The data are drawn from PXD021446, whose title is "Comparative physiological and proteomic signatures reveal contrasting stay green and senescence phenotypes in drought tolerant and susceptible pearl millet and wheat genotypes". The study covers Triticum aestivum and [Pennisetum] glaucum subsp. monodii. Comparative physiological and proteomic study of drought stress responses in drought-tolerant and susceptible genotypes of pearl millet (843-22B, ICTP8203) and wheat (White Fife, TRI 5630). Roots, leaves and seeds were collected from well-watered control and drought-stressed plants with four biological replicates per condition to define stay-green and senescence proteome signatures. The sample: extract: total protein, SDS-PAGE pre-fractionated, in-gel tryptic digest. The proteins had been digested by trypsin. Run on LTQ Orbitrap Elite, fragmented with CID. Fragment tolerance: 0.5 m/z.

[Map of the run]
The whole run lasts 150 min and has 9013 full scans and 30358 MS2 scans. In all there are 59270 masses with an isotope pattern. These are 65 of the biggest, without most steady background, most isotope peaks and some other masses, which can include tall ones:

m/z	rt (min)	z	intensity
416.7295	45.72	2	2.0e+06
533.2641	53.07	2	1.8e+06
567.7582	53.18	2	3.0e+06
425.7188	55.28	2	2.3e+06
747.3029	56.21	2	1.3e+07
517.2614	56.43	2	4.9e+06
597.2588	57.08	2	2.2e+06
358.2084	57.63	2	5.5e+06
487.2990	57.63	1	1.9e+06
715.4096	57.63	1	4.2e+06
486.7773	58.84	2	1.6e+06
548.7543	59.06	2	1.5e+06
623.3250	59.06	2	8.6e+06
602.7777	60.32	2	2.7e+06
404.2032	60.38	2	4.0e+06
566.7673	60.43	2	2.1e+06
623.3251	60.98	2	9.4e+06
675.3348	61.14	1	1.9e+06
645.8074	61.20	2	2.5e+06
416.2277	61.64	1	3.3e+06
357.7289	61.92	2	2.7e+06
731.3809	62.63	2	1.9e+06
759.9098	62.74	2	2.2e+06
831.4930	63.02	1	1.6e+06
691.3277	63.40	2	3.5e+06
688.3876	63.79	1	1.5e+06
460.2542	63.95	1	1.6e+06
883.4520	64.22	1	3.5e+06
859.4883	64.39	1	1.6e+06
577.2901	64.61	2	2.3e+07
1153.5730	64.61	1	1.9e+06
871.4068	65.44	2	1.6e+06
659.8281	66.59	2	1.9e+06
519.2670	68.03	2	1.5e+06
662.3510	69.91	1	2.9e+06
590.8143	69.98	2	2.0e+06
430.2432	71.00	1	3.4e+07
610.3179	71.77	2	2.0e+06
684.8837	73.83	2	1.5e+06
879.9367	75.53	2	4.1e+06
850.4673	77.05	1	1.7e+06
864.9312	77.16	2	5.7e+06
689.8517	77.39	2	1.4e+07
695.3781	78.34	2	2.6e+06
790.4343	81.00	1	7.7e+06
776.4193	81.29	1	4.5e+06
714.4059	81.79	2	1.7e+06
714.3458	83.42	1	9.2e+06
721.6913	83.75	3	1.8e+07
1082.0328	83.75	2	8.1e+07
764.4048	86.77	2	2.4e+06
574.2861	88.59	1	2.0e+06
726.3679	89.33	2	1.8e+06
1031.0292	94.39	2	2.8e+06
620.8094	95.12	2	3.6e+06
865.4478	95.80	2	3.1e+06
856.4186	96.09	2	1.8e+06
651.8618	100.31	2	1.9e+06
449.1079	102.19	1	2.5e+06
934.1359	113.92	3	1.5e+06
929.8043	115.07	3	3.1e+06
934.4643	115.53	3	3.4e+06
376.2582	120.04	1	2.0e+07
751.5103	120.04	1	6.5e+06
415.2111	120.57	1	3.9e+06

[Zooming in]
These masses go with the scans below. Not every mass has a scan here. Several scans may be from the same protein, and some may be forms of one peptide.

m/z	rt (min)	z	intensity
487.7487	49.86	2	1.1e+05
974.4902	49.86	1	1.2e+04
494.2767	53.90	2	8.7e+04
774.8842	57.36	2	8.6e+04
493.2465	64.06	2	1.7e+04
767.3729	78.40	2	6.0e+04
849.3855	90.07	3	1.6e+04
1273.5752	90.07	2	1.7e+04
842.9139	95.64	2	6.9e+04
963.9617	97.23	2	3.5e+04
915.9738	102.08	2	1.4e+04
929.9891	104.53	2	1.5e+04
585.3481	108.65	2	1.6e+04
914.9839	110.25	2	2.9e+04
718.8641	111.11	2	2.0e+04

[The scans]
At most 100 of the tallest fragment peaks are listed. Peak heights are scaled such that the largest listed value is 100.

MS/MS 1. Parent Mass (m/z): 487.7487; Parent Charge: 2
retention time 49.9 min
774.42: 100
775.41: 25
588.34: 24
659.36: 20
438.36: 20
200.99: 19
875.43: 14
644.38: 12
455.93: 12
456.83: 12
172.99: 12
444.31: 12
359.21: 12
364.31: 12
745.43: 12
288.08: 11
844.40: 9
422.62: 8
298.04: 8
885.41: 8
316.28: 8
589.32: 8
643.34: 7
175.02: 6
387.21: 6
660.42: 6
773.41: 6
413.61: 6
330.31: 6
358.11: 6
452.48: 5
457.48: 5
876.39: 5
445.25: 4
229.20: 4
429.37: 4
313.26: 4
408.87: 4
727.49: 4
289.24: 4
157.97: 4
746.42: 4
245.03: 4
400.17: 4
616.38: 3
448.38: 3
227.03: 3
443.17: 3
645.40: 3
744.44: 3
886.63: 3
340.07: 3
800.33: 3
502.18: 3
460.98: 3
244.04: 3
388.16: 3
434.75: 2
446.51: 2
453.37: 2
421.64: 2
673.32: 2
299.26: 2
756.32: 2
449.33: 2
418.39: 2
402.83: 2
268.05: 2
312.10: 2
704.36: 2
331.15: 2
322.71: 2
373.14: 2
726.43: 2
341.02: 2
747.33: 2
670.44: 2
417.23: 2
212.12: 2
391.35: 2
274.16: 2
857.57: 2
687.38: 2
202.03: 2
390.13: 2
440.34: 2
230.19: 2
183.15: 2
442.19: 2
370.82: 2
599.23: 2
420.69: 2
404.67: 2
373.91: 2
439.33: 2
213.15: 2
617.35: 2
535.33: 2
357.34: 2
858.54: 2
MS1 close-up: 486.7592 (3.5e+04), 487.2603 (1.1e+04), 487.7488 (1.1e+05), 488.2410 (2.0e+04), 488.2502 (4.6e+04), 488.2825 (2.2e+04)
Annotated peaks: 359.21: y3 +ALR, 588.34: y5 +DN, 659.36: y6 +A, 774.42: y7 +D, 875.43: y8 +T, 438.36: y8++, 316.28: b3 +VTD, 387.21: b4 +A, 502.18: b5 +D, 616.38: b6 +N, 800.33: b8 +AL, 298.04: b3-H2O, 288.08: a3 or y2, 589.32: y5 isotope, 617.35: b6 isotope, 660.42: y6 isotope, 775.41: y7 isotope, 876.39: y8 isotope
Proposed peptides: {"VTDADNALR": 0.99}
Source protein: DUF7705 domain-containing protein (CFC21_062460, A0A9R1KI46, Triticum aestivum)

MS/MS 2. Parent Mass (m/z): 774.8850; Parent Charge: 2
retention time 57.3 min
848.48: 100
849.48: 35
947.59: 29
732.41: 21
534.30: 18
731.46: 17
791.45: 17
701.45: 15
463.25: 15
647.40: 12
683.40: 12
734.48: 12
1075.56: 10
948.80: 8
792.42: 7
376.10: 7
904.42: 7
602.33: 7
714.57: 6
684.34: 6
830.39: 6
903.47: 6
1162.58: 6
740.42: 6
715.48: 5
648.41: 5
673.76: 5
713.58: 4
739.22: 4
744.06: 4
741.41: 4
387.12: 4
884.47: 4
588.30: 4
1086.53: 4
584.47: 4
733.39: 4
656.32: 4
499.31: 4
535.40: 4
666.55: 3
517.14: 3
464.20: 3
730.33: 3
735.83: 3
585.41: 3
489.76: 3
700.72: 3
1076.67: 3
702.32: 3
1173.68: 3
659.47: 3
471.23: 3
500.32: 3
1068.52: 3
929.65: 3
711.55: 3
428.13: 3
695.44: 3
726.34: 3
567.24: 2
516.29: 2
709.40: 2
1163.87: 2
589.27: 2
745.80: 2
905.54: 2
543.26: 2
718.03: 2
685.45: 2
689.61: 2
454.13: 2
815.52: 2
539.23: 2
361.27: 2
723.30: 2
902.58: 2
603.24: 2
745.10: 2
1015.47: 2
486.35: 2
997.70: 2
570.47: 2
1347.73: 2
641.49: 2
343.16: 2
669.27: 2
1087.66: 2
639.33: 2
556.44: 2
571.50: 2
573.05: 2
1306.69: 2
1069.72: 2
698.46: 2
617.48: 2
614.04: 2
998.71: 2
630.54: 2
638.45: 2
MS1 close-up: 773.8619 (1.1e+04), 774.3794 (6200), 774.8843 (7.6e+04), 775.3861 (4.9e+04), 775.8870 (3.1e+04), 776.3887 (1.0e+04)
Annotated peaks: 463.25: y5, 534.30: y6 +A, 647.40: y7 +L, 734.48: y8 +S, 791.45: y9 +G, 848.48: y10 +G, 947.59: y11 +V, 1075.56: y12 +Q, 1162.58: y13 +S, 602.33: b6, 701.45: b7 +V, 815.52: b9 +GG, 902.58: b10 +S, 1015.47: b11 +L, 1086.53: b12 +A, 1173.68: b13 +S, 516.29: y6-H2O, 683.40: b7-H2O, 740.42: b8-H2O, 884.47: b10-H2O, 1068.52: b12-H2O, 464.20: y5 isotope, 535.40: y6 isotope, 603.24: b6 isotope, 648.41: y7 isotope, 702.32: b7 isotope, 792.42: y9 isotope, 849.48: y10 isotope, 1076.67: y12 isotope, 1087.66: b12 isotope
Proposed peptides: {"IASDSQVGGSLASGSGR": 0.99}
Source protein: ARID domain-containing protein (CAMPLR22A2D_LOCUS2403, A0A7H4LGQ5, Triticum aestivum)

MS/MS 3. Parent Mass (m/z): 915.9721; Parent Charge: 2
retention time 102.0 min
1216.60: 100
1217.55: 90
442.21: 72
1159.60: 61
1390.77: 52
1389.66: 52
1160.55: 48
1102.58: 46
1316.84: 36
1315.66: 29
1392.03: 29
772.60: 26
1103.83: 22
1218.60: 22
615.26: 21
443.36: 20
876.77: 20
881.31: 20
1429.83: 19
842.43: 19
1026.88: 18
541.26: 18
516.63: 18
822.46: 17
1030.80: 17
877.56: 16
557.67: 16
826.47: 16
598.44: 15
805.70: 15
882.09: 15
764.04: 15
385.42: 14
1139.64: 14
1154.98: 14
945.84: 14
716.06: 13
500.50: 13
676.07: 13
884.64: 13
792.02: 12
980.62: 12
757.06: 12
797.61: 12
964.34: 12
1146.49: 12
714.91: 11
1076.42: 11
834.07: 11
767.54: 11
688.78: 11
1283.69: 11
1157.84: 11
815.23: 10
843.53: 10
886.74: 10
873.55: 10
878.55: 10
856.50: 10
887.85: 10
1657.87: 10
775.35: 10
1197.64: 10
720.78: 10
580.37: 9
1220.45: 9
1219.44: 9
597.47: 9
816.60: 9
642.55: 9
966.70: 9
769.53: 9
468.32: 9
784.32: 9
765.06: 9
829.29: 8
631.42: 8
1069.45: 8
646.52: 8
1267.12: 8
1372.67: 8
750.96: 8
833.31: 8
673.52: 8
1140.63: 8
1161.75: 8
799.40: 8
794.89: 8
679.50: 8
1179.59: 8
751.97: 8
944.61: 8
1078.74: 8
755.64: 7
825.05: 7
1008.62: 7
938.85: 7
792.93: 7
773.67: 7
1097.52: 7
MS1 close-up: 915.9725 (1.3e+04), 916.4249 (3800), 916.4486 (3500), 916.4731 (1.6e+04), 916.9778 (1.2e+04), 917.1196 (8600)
Annotated peaks: 442.21: y4, 541.26: y5 +V, 842.43: y7 +WD, 1102.58: y9 +PY, 1159.60: y10 +G, 580.37: y10++, 1216.60: y11 +G, 1315.66: y12 +V, 714.91: y13++ +L, 615.26: b6, 826.47: b9 +GGP, 1389.66: b13, 755.64: y14-H2O++, 443.36: y4 isotope, 843.53: y7 isotope, 1160.55: y10 isotope, 1217.55: y11 isotope, 1390.77: b13 isotope
Proposed peptides: {"DSTVLVGGPYWDVPLGR": 0.99}
Source protein: a variant or close relative of Peroxidase (LOC123069615, A0A9R1JTR9, Triticum aestivum)

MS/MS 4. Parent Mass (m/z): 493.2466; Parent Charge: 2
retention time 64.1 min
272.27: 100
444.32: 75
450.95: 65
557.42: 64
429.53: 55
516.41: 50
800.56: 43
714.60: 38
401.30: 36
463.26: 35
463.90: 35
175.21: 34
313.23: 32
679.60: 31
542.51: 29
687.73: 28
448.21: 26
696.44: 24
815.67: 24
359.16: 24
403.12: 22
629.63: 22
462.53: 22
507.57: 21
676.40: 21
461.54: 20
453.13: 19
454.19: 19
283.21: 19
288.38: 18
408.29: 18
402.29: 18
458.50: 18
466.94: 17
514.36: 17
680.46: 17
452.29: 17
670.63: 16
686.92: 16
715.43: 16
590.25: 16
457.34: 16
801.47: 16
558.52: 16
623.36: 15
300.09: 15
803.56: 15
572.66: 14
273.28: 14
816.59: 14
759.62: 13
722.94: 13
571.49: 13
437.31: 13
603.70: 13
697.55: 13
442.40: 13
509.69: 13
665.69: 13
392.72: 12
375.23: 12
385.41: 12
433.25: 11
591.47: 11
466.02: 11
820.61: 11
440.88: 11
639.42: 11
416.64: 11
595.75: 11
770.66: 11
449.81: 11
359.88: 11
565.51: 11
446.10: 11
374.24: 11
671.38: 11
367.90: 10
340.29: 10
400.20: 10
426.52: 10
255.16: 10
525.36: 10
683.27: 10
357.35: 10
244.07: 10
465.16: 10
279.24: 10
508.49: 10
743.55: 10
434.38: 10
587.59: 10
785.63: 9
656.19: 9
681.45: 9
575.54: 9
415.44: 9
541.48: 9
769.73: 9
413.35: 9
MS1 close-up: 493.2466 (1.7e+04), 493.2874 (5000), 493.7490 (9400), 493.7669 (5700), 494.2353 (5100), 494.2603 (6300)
Annotated peaks: 175.21: y1 +R, 272.27: y2 +P, 444.32: y4 +GD, 557.42: y5 +I, 743.55: y6 +W, 800.56: y7 +G, 525.36: b5-NH3, 696.44: b7-H2O, 558.52: y5 isotope, 697.55: b7-H2O isotope, 801.47: y7 isotope
Proposed peptides: {"GQGWIGDPR": 0.90}
Source protein: DUF7705 domain-containing protein (CFC21_062460, A0A9R1KI46, Triticum aestivum)

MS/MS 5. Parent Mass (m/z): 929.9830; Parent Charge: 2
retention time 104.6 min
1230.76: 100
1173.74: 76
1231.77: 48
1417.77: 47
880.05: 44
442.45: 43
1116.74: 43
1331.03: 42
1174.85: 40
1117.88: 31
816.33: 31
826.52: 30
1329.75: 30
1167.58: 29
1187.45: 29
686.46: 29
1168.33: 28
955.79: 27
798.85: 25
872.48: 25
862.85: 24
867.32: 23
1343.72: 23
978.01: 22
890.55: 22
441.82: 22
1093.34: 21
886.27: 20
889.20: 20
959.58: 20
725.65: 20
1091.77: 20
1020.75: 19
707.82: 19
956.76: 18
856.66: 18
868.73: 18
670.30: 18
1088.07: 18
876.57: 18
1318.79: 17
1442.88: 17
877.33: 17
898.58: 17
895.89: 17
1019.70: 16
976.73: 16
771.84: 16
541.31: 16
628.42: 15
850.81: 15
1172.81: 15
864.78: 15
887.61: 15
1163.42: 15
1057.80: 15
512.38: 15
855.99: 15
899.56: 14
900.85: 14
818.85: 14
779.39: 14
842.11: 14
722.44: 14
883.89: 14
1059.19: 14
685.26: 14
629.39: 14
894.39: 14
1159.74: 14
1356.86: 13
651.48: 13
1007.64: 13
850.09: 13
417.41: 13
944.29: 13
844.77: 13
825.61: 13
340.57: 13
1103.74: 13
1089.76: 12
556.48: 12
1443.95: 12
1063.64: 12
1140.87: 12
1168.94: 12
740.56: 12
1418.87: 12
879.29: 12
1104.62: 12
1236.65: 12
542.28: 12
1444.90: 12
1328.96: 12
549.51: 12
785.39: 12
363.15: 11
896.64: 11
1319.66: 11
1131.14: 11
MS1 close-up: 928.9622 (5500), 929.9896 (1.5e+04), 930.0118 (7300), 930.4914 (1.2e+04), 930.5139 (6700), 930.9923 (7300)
Annotated peaks: 442.45: y4, 541.31: y5 +V, 856.66: y7 +WE, 1019.70: y8 +Y, 1116.74: y9 +P, 1173.74: y10 +G, 1230.76: y11 +G, 1329.75: y12 +V, 1442.88: y13 +L, 417.41: b4, 686.46: b7 +LVG, 1318.79: b12, 1417.77: b13 +V, 512.38: b5-H2O, 1117.88: y9 isotope, 1174.85: y10 isotope, 1231.77: y11 isotope, 1319.66: b12 isotope, 1418.87: b13 isotope, 1443.95: y13 isotope
Proposed peptides: {"DSTILVGGPYWEVPLGR": 0.90}
Source protein: a variant or close relative of Peroxidase (LOC123069615, A0A9R1JTR9, Triticum aestivum)

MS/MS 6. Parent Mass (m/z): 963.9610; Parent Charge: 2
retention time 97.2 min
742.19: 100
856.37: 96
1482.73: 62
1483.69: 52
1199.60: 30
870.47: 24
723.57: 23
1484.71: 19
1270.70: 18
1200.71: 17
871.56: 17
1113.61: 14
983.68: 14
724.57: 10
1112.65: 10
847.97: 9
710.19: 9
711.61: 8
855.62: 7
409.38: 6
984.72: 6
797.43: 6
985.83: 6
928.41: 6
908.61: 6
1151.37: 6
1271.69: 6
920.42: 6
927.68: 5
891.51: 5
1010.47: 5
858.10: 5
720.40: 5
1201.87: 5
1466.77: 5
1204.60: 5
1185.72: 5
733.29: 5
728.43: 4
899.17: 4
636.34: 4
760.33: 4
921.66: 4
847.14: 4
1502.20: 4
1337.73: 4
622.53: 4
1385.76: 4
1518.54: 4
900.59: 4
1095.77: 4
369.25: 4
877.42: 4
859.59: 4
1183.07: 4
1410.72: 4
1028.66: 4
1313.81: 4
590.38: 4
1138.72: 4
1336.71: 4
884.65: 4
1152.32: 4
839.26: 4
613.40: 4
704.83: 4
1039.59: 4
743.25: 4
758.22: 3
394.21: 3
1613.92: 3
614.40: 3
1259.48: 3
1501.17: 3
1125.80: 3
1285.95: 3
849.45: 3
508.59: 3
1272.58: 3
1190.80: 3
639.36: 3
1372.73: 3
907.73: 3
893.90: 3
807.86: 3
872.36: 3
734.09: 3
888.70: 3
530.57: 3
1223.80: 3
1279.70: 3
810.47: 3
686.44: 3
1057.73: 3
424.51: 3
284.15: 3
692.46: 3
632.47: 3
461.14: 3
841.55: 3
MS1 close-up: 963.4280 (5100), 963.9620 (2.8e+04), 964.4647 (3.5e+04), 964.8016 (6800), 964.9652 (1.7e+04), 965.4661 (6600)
Annotated peaks: 409.38: y3 +YVK, 622.53: y5 +NV, 723.57: y6 +T, 870.47: y7 +F, 983.68: y8 +L, 1112.65: y9 +E, 1199.60: y10 +S, 1270.70: y11 +A, 1385.76: y12 +D, 1482.73: y13 +P, 742.19: y13++, 1613.92: y14 +M, 856.37: y15++ +P, 728.43: b7, 1204.60: b11, 639.36: b6-H2O, 710.19: b7-H2O, 797.43: b8-H2O, 1039.59: b10-H2O, 724.57: y6 isotope, 871.56: y7 isotope, 984.72: y8 isotope, 1200.71: y10 isotope, 1271.69: y11 isotope, 1483.69: y13 isotope
Proposed peptides: {"ESPMPDASELFTNVYVK": 0.99}
Source protein: Pyruvate dehydrogenase E1 component subunit alpha (CFC21_093731, A0A9R1MVP0, Triticum aestivum)

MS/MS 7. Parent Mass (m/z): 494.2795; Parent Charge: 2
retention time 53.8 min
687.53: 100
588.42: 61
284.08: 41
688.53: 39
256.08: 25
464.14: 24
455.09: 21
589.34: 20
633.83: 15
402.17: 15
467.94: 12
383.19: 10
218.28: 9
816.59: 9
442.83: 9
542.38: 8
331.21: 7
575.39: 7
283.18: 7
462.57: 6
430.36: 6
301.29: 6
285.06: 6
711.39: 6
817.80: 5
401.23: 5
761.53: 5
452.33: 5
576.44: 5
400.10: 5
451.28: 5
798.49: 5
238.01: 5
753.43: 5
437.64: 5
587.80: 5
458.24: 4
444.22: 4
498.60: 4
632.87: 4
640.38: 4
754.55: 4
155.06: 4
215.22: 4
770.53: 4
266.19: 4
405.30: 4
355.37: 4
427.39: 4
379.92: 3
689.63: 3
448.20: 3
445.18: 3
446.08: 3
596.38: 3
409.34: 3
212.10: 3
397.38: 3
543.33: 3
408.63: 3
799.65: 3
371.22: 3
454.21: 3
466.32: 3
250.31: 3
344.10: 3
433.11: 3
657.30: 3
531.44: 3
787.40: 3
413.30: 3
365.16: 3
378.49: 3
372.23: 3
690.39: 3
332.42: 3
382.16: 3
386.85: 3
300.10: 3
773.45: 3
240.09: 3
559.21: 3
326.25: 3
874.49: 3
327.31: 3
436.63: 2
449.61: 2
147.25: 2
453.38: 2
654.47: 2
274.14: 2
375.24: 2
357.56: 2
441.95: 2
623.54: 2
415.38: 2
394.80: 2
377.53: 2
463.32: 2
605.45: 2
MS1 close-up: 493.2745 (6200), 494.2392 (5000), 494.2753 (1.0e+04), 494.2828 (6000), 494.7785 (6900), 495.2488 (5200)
Annotated peaks: 147.25: y1 +K, 218.28: y2 +A, 588.42: y6, 687.53: y7 +V, 816.59: y8 +E, 301.29: b2 +K[+43.0058]E, 770.53: b7, 383.19: b3-NH3, 640.38: b6-NH3, 589.34: y6 isotope, 688.53: y7 isotope
Proposed peptides: {"K[+43.0058]EVDAAIAK": 0.80, "[+43.0058]-KEVDAAIAK": 0.05}
Localization is not certain.
Source protein: Pyruvate dehydrogenase E1 component subunit alpha (CFC21_093731, A0A9R1MVP0, Triticum aestivum)

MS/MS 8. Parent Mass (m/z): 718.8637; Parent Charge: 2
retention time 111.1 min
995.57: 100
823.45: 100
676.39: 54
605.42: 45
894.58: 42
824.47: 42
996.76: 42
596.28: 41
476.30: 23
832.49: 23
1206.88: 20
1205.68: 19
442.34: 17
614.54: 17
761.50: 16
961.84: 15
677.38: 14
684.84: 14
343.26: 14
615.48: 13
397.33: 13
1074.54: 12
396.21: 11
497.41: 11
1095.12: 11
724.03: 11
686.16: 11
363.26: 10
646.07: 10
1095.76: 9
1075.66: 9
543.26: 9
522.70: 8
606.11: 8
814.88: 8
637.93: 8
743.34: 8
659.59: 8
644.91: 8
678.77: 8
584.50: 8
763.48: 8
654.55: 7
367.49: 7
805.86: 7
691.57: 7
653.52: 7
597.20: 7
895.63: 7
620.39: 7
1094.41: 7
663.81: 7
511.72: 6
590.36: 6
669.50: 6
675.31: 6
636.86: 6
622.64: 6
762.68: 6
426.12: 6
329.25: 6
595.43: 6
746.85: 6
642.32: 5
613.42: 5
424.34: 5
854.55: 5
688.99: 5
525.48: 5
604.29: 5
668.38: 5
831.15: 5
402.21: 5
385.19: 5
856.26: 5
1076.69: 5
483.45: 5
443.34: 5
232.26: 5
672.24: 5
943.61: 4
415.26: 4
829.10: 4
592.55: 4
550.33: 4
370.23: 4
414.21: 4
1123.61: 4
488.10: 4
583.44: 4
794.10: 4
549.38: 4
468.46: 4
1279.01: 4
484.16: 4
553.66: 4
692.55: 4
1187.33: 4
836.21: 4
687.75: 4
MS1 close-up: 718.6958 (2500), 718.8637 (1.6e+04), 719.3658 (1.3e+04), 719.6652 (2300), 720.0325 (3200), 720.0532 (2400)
Annotated peaks: 232.26: y2 +GR, 363.26: y3 +M, 476.30: y4 +L, 605.42: y5 +E, 676.39: y6 +A, 823.45: y7 +F, 894.58: y8 +A, 995.57: y9 +T, 343.26: b4, 442.34: b5 +V, 543.26: b6 +T, 614.54: b7 +A, 761.50: b8 +F, 832.49: b9 +A, 1074.54: b11 +EL, 1205.68: b12 +M, 424.34: b5-H2O, 943.61: b10-H2O, 443.34: b5 isotope, 677.38: y6 isotope, 762.68: b8 isotope, 824.47: y7 isotope, 895.63: y8 isotope, 996.76: y9 isotope, 1075.66: b11 isotope
Proposed peptides: {"GGDLVTAFAELMGR": 0.99}
Source protein: Pyruvate dehydrogenase E1 component subunit alpha (CFC21_093731, A0A9R1MVP0, Triticum aestivum)

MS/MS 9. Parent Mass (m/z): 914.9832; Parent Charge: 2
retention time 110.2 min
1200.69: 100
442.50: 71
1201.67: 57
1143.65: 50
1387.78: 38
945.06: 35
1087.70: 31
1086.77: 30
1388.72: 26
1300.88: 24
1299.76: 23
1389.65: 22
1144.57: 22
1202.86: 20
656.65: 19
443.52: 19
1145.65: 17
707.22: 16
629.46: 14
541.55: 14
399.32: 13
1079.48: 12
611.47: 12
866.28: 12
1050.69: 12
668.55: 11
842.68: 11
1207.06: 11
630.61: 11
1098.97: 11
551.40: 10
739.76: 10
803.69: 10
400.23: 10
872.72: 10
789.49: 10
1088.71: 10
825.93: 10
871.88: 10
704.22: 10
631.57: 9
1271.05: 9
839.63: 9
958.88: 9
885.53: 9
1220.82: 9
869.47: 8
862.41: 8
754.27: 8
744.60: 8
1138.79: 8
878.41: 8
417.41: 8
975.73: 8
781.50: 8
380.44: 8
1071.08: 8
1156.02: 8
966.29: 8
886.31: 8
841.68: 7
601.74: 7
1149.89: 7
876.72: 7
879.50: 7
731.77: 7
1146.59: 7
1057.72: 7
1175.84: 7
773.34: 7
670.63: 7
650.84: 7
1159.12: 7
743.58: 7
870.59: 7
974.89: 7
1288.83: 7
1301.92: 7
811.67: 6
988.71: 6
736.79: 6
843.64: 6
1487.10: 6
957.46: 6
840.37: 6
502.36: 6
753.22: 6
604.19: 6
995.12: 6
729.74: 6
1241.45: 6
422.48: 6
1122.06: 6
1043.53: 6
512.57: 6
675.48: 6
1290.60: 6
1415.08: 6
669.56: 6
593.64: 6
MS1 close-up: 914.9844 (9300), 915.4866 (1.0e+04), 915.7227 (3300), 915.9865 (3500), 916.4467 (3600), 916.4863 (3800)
Annotated peaks: 442.50: y4, 541.55: y5 +V, 842.68: y7 +WD, 1086.77: y9 +PF, 1143.65: y10 +G, 1200.69: y11 +G, 1299.76: y12 +V, 707.22: y13++ +L, 417.41: b4, 629.46: b6 +LV, 743.58: b8 +GG, 1288.83: b12, 1387.78: b13 +V, 399.32: b4-H2O, 611.47: b6-H2O, 668.55: b7-H2O, 502.36: a5, 443.52: y4 isotope, 669.56: b7-H2O isotope, 843.64: y7 isotope, 1144.57: y10 isotope, 1201.67: y11 isotope, 1388.72: b13 isotope
Proposed peptides: {"DSTILVGGPFWDVPLGR": 0.99}
Source protein: Peroxidase (LOC123069615, A0A9R1JTR9, Triticum aestivum)

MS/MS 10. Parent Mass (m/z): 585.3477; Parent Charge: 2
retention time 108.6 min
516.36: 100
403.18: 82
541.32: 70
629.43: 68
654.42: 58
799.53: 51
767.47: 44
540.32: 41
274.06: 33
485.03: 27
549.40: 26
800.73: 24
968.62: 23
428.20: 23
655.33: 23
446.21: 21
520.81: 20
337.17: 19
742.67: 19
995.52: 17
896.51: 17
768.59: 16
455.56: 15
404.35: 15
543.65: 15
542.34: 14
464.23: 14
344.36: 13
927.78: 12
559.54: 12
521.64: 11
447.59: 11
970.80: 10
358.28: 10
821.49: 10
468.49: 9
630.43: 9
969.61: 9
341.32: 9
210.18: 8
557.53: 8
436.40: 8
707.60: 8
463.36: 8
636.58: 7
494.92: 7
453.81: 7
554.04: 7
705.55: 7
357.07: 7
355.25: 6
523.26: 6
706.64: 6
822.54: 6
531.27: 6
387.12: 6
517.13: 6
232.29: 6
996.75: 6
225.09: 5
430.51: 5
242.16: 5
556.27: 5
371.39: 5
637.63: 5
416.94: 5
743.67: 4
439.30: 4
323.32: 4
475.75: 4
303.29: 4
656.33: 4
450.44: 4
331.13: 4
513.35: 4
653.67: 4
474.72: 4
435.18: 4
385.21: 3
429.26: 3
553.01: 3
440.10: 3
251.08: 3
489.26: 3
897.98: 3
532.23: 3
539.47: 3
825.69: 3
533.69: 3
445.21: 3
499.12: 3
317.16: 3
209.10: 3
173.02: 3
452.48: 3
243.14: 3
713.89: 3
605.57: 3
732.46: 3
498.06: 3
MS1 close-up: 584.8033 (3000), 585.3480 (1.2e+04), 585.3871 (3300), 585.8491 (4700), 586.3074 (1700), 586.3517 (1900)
Annotated peaks: 274.06: y2 +VR, 403.18: y3 +E, 516.36: y4 +L, 629.43: y5 +L, 799.53: y7 +GL, 464.23: y8++ +Q, 520.81: y9++ +I, 428.20: b4, 541.32: b5 +L, 654.42: b6 +L, 767.47: b7 +L, 896.51: b8 +E, 995.52: b9 +V, 385.21: y3-H2O, 225.09: b2-H2O, 523.26: b5-H2O, 513.35: a5, 404.35: y3 isotope, 429.26: b4 isotope, 542.34: b5 isotope, 630.43: y5 isotope, 655.33: b6 isotope, 768.59: b7 isotope
Proposed peptides: {"[+42.0106]-SIQGLLLEVR": 0.99}
Source protein: C2 domain-containing protein (CFC21_111629, A0A9R1MQF2, Triticum aestivum)

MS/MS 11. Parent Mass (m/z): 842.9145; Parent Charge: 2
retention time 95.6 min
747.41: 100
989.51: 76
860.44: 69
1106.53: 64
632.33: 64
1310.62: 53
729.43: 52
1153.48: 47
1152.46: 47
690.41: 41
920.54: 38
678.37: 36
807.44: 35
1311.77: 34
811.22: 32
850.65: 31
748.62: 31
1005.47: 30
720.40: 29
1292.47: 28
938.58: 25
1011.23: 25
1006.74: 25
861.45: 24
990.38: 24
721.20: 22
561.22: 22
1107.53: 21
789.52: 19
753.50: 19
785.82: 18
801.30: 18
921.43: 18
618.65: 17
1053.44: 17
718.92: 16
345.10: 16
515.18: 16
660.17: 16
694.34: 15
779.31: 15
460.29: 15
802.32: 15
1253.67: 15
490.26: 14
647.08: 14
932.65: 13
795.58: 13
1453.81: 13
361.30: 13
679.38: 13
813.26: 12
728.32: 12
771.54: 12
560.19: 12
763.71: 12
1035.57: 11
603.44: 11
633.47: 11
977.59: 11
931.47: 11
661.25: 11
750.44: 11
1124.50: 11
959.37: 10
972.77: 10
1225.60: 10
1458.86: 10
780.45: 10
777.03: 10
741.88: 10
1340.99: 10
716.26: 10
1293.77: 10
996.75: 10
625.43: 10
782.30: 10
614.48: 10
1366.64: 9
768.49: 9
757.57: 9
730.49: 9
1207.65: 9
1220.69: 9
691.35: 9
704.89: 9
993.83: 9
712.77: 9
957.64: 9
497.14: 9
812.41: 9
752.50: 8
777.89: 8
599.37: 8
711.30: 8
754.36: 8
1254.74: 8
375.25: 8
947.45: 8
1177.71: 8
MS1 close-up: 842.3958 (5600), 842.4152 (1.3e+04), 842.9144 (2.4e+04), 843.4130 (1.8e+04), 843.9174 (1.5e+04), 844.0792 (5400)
Annotated peaks: 345.10: y3 +LGR, 460.29: y4 +D, 561.22: y5 +T, 632.33: y6 +A, 747.41: y7 +D, 860.44: y8 +L, 989.51: y9 +E, 1152.46: y10 +Y, 1253.67: y11 +T, 1310.62: y12 +G, 729.43: y13++ +F, 375.25: b4, 1053.44: b10, 1124.50: b11 +A, 1225.60: b12 +T, 515.18: b6-H2O, 678.37: b7-H2O, 807.44: b8-H2O, 920.54: b9-H2O, 1035.57: b10-H2O, 1106.53: b11-H2O, 1207.65: b12-H2O, 633.47: y6 isotope, 679.38: b7-H2O isotope, 861.45: y8 isotope, 921.43: b9-H2O isotope, 990.38: y9 isotope, 1107.53: b11-H2O isotope, 1254.74: y11 isotope, 1311.77: y12 isotope
Proposed peptides: {"GGLFGTYELDATDLGR": 0.99}
Source protein: DUF7705 domain-containing protein (CFC21_062460, A0A9R1KI46, Triticum aestivum)

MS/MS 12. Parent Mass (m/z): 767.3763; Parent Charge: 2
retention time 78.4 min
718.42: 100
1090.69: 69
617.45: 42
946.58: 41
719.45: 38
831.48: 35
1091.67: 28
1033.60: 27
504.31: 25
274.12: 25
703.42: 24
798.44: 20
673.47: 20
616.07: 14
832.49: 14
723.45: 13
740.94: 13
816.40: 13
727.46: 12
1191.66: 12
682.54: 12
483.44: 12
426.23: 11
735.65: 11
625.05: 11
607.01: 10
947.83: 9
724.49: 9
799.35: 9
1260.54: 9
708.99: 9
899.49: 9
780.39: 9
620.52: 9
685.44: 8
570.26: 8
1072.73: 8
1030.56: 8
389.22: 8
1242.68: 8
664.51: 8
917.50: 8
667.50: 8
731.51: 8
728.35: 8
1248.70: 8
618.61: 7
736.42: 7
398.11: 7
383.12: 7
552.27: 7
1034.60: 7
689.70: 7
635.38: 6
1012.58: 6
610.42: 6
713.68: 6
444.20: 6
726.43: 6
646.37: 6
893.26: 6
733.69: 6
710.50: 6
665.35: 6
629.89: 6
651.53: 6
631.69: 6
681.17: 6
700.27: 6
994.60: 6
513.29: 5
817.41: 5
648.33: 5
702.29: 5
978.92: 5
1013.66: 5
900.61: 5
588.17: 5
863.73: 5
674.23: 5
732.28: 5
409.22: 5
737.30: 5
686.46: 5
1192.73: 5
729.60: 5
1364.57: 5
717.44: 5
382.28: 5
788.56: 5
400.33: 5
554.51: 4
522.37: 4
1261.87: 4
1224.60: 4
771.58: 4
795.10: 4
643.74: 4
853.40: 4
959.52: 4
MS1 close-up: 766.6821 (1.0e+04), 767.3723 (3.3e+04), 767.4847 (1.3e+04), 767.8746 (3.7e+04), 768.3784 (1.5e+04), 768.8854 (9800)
Annotated peaks: 274.12: y2 +VR, 389.22: y3 +D, 504.31: y4 +D, 617.45: y5 +L, 718.42: y6 +T, 831.48: y7 +I, 946.58: y8 +D, 1033.60: y9 +S, 1090.69: y10 +G, 1191.66: y11 +T, 1248.70: y12 +G, 625.05: y12++, 682.54: y13++ +D, 444.20: b5, 703.42: b8 +GSD, 816.40: b9 +I, 917.50: b10 +T, 1030.56: b11 +L, 1260.54: b13 +DD, 616.07: y12-H2O++, 673.47: y13-H2O++, 426.23: b5-H2O, 570.26: b7-H2O, 685.44: b8-H2O, 798.44: b9-H2O, 899.49: b10-H2O, 1012.58: b11-H2O, 1242.68: b13-H2O, 618.61: y5 isotope, 686.46: b8-H2O isotope, 719.45: y6 isotope, 799.35: b9-H2O isotope, 817.41: b9 isotope, 832.49: y7 isotope, 900.61: b10-H2O isotope, 1013.66: b11-H2O isotope, 1034.60: y9 isotope, 1091.67: y10 isotope, 1192.73: y11 isotope
Proposed peptides: {"GLDGTGSDITLDDVR": 0.99}
Source protein: SUN domain-containing protein (LOC123039455, A0A3B5XWJ4, Triticum aestivum)

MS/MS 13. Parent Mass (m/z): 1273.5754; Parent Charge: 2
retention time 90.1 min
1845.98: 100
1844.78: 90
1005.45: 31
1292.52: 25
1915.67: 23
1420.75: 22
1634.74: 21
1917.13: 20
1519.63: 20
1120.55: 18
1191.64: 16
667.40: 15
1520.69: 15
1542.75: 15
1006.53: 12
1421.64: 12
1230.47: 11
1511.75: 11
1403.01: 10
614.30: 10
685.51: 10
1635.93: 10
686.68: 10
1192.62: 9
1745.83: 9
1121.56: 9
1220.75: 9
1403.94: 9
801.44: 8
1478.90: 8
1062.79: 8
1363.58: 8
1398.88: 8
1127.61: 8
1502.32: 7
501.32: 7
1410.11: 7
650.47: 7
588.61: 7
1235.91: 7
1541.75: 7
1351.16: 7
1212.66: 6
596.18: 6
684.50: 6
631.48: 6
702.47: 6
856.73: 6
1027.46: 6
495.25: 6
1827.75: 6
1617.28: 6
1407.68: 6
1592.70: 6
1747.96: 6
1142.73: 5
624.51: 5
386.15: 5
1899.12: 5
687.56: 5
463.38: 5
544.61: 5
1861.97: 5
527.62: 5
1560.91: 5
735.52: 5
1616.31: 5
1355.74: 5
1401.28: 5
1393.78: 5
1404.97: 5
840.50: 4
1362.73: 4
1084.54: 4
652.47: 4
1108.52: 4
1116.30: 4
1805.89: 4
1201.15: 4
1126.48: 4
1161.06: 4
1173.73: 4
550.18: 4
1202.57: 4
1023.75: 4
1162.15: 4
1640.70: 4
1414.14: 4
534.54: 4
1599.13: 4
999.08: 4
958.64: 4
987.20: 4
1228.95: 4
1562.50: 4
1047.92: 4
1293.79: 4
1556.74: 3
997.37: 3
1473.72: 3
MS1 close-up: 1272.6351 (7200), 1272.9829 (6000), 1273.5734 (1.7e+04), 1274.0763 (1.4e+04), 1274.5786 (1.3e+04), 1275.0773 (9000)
Annotated peaks: 801.44: y6, 1005.45: y8 +GF, 1120.55: y9 +D, 1191.64: y10 +A, 1292.52: y11 +T, 1420.75: y12 +Q, 1519.63: y13 +V, 1634.74: y14 +D, 1747.96: y15 +L, 1844.78: y16 +P, 1915.67: y17 +A, 958.64: y17++, 1230.47: y23++, 631.48: b7, 702.47: b8 +A, 1027.46: b11 +PLD, 1126.48: b12 +V, 1355.74: b14 +QT, 1541.75: b16 +AD, 1745.83: b18 +GF, 1827.75: y16-NH3, 386.15: b5-H2O, 614.30: b7-NH3, 685.51: b8-NH3, 1108.52: b12-H2O, 1006.53: y8 isotope, 1121.56: y9 isotope, 1192.62: y10 isotope, 1421.64: y12 isotope, 1520.69: y13 isotope, 1635.93: y14 isotope
Proposed peptides: {"SGGDSNLAPLDVQTADGFDNAYYR": 0.99}
Source protein: Peroxidase (LOC123151632, A0A3B6RLR1, Triticum aestivum)

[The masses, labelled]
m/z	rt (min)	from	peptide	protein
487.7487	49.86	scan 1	VTDADNALR	DUF7705 domain-containing protein (A0A9R1KI46)
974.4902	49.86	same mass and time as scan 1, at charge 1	VTDADNALR	DUF7705 domain-containing protein (A0A9R1KI46)
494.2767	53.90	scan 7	K[+43.0058]EVDAAIAK (site uncertain)	Pyruvate dehydrogenase E1 component subunit alpha (A0A9R1MVP0)
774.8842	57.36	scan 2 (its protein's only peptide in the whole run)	IASDSQVGGSLASGSGR	ARID domain-containing protein (A0A7H4LGQ5) (rests on one peptide)
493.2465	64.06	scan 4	GQGWIGDPR	DUF7705 domain-containing protein (A0A9R1KI46)
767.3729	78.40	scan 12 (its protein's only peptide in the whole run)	GLDGTGSDITLDDVR	SUN domain-containing protein (A0A3B5XWJ4) (rests on one peptide)
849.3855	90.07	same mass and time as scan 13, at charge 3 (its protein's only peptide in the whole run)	SGGDSNLAPLDVQTADGFDNAYYR	Peroxidase (A0A3B6RLR1) (rests on one peptide)
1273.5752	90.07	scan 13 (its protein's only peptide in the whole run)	SGGDSNLAPLDVQTADGFDNAYYR	Peroxidase (A0A3B6RLR1) (rests on one peptide)
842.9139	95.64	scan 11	GGLFGTYELDATDLGR	DUF7705 domain-containing protein (A0A9R1KI46)
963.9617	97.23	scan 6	ESPMPDASELFTNVYVK	Pyruvate dehydrogenase E1 component subunit alpha (A0A9R1MVP0)
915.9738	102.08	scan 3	DSTVLVGGPYWDVPLGR	a variant or close relative of Peroxidase (A0A9R1JTR9)
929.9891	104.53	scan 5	DSTILVGGPYWEVPLGR	a variant or close relative of Peroxidase (A0A9R1JTR9)
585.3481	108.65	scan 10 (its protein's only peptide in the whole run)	[+42.0106]-SIQGLLLEVR	C2 domain-containing protein (A0A9R1MQF2) (rests on one peptide)
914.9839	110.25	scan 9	DSTILVGGPFWDVPLGR	Peroxidase (A0A9R1JTR9)
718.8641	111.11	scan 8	GGDLVTAFAELMGR	Pyruvate dehydrogenase E1 component subunit alpha (A0A9R1MVP0)

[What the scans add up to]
- Scans 1, 4 and 11: 3 peptides of DUF7705 domain-containing protein (CFC21_062460, A0A9R1KI46, Triticum aestivum). These scans cover residues 94-102, 208-223 and 433-441 of its 513 residues.
- Scans 3, 5 and 9: 3 peptides of Peroxidase (LOC123069615, A0A9R1JTR9, Triticum aestivum) or of its close relatives.
- Scans 6, 7 and 8: 3 peptides of Pyruvate dehydrogenase E1 component subunit alpha (CFC21_093731, A0A9R1MVP0, Triticum aestivum). These scans cover residues 125-138, 342-350 and 353-369 of its 388 residues.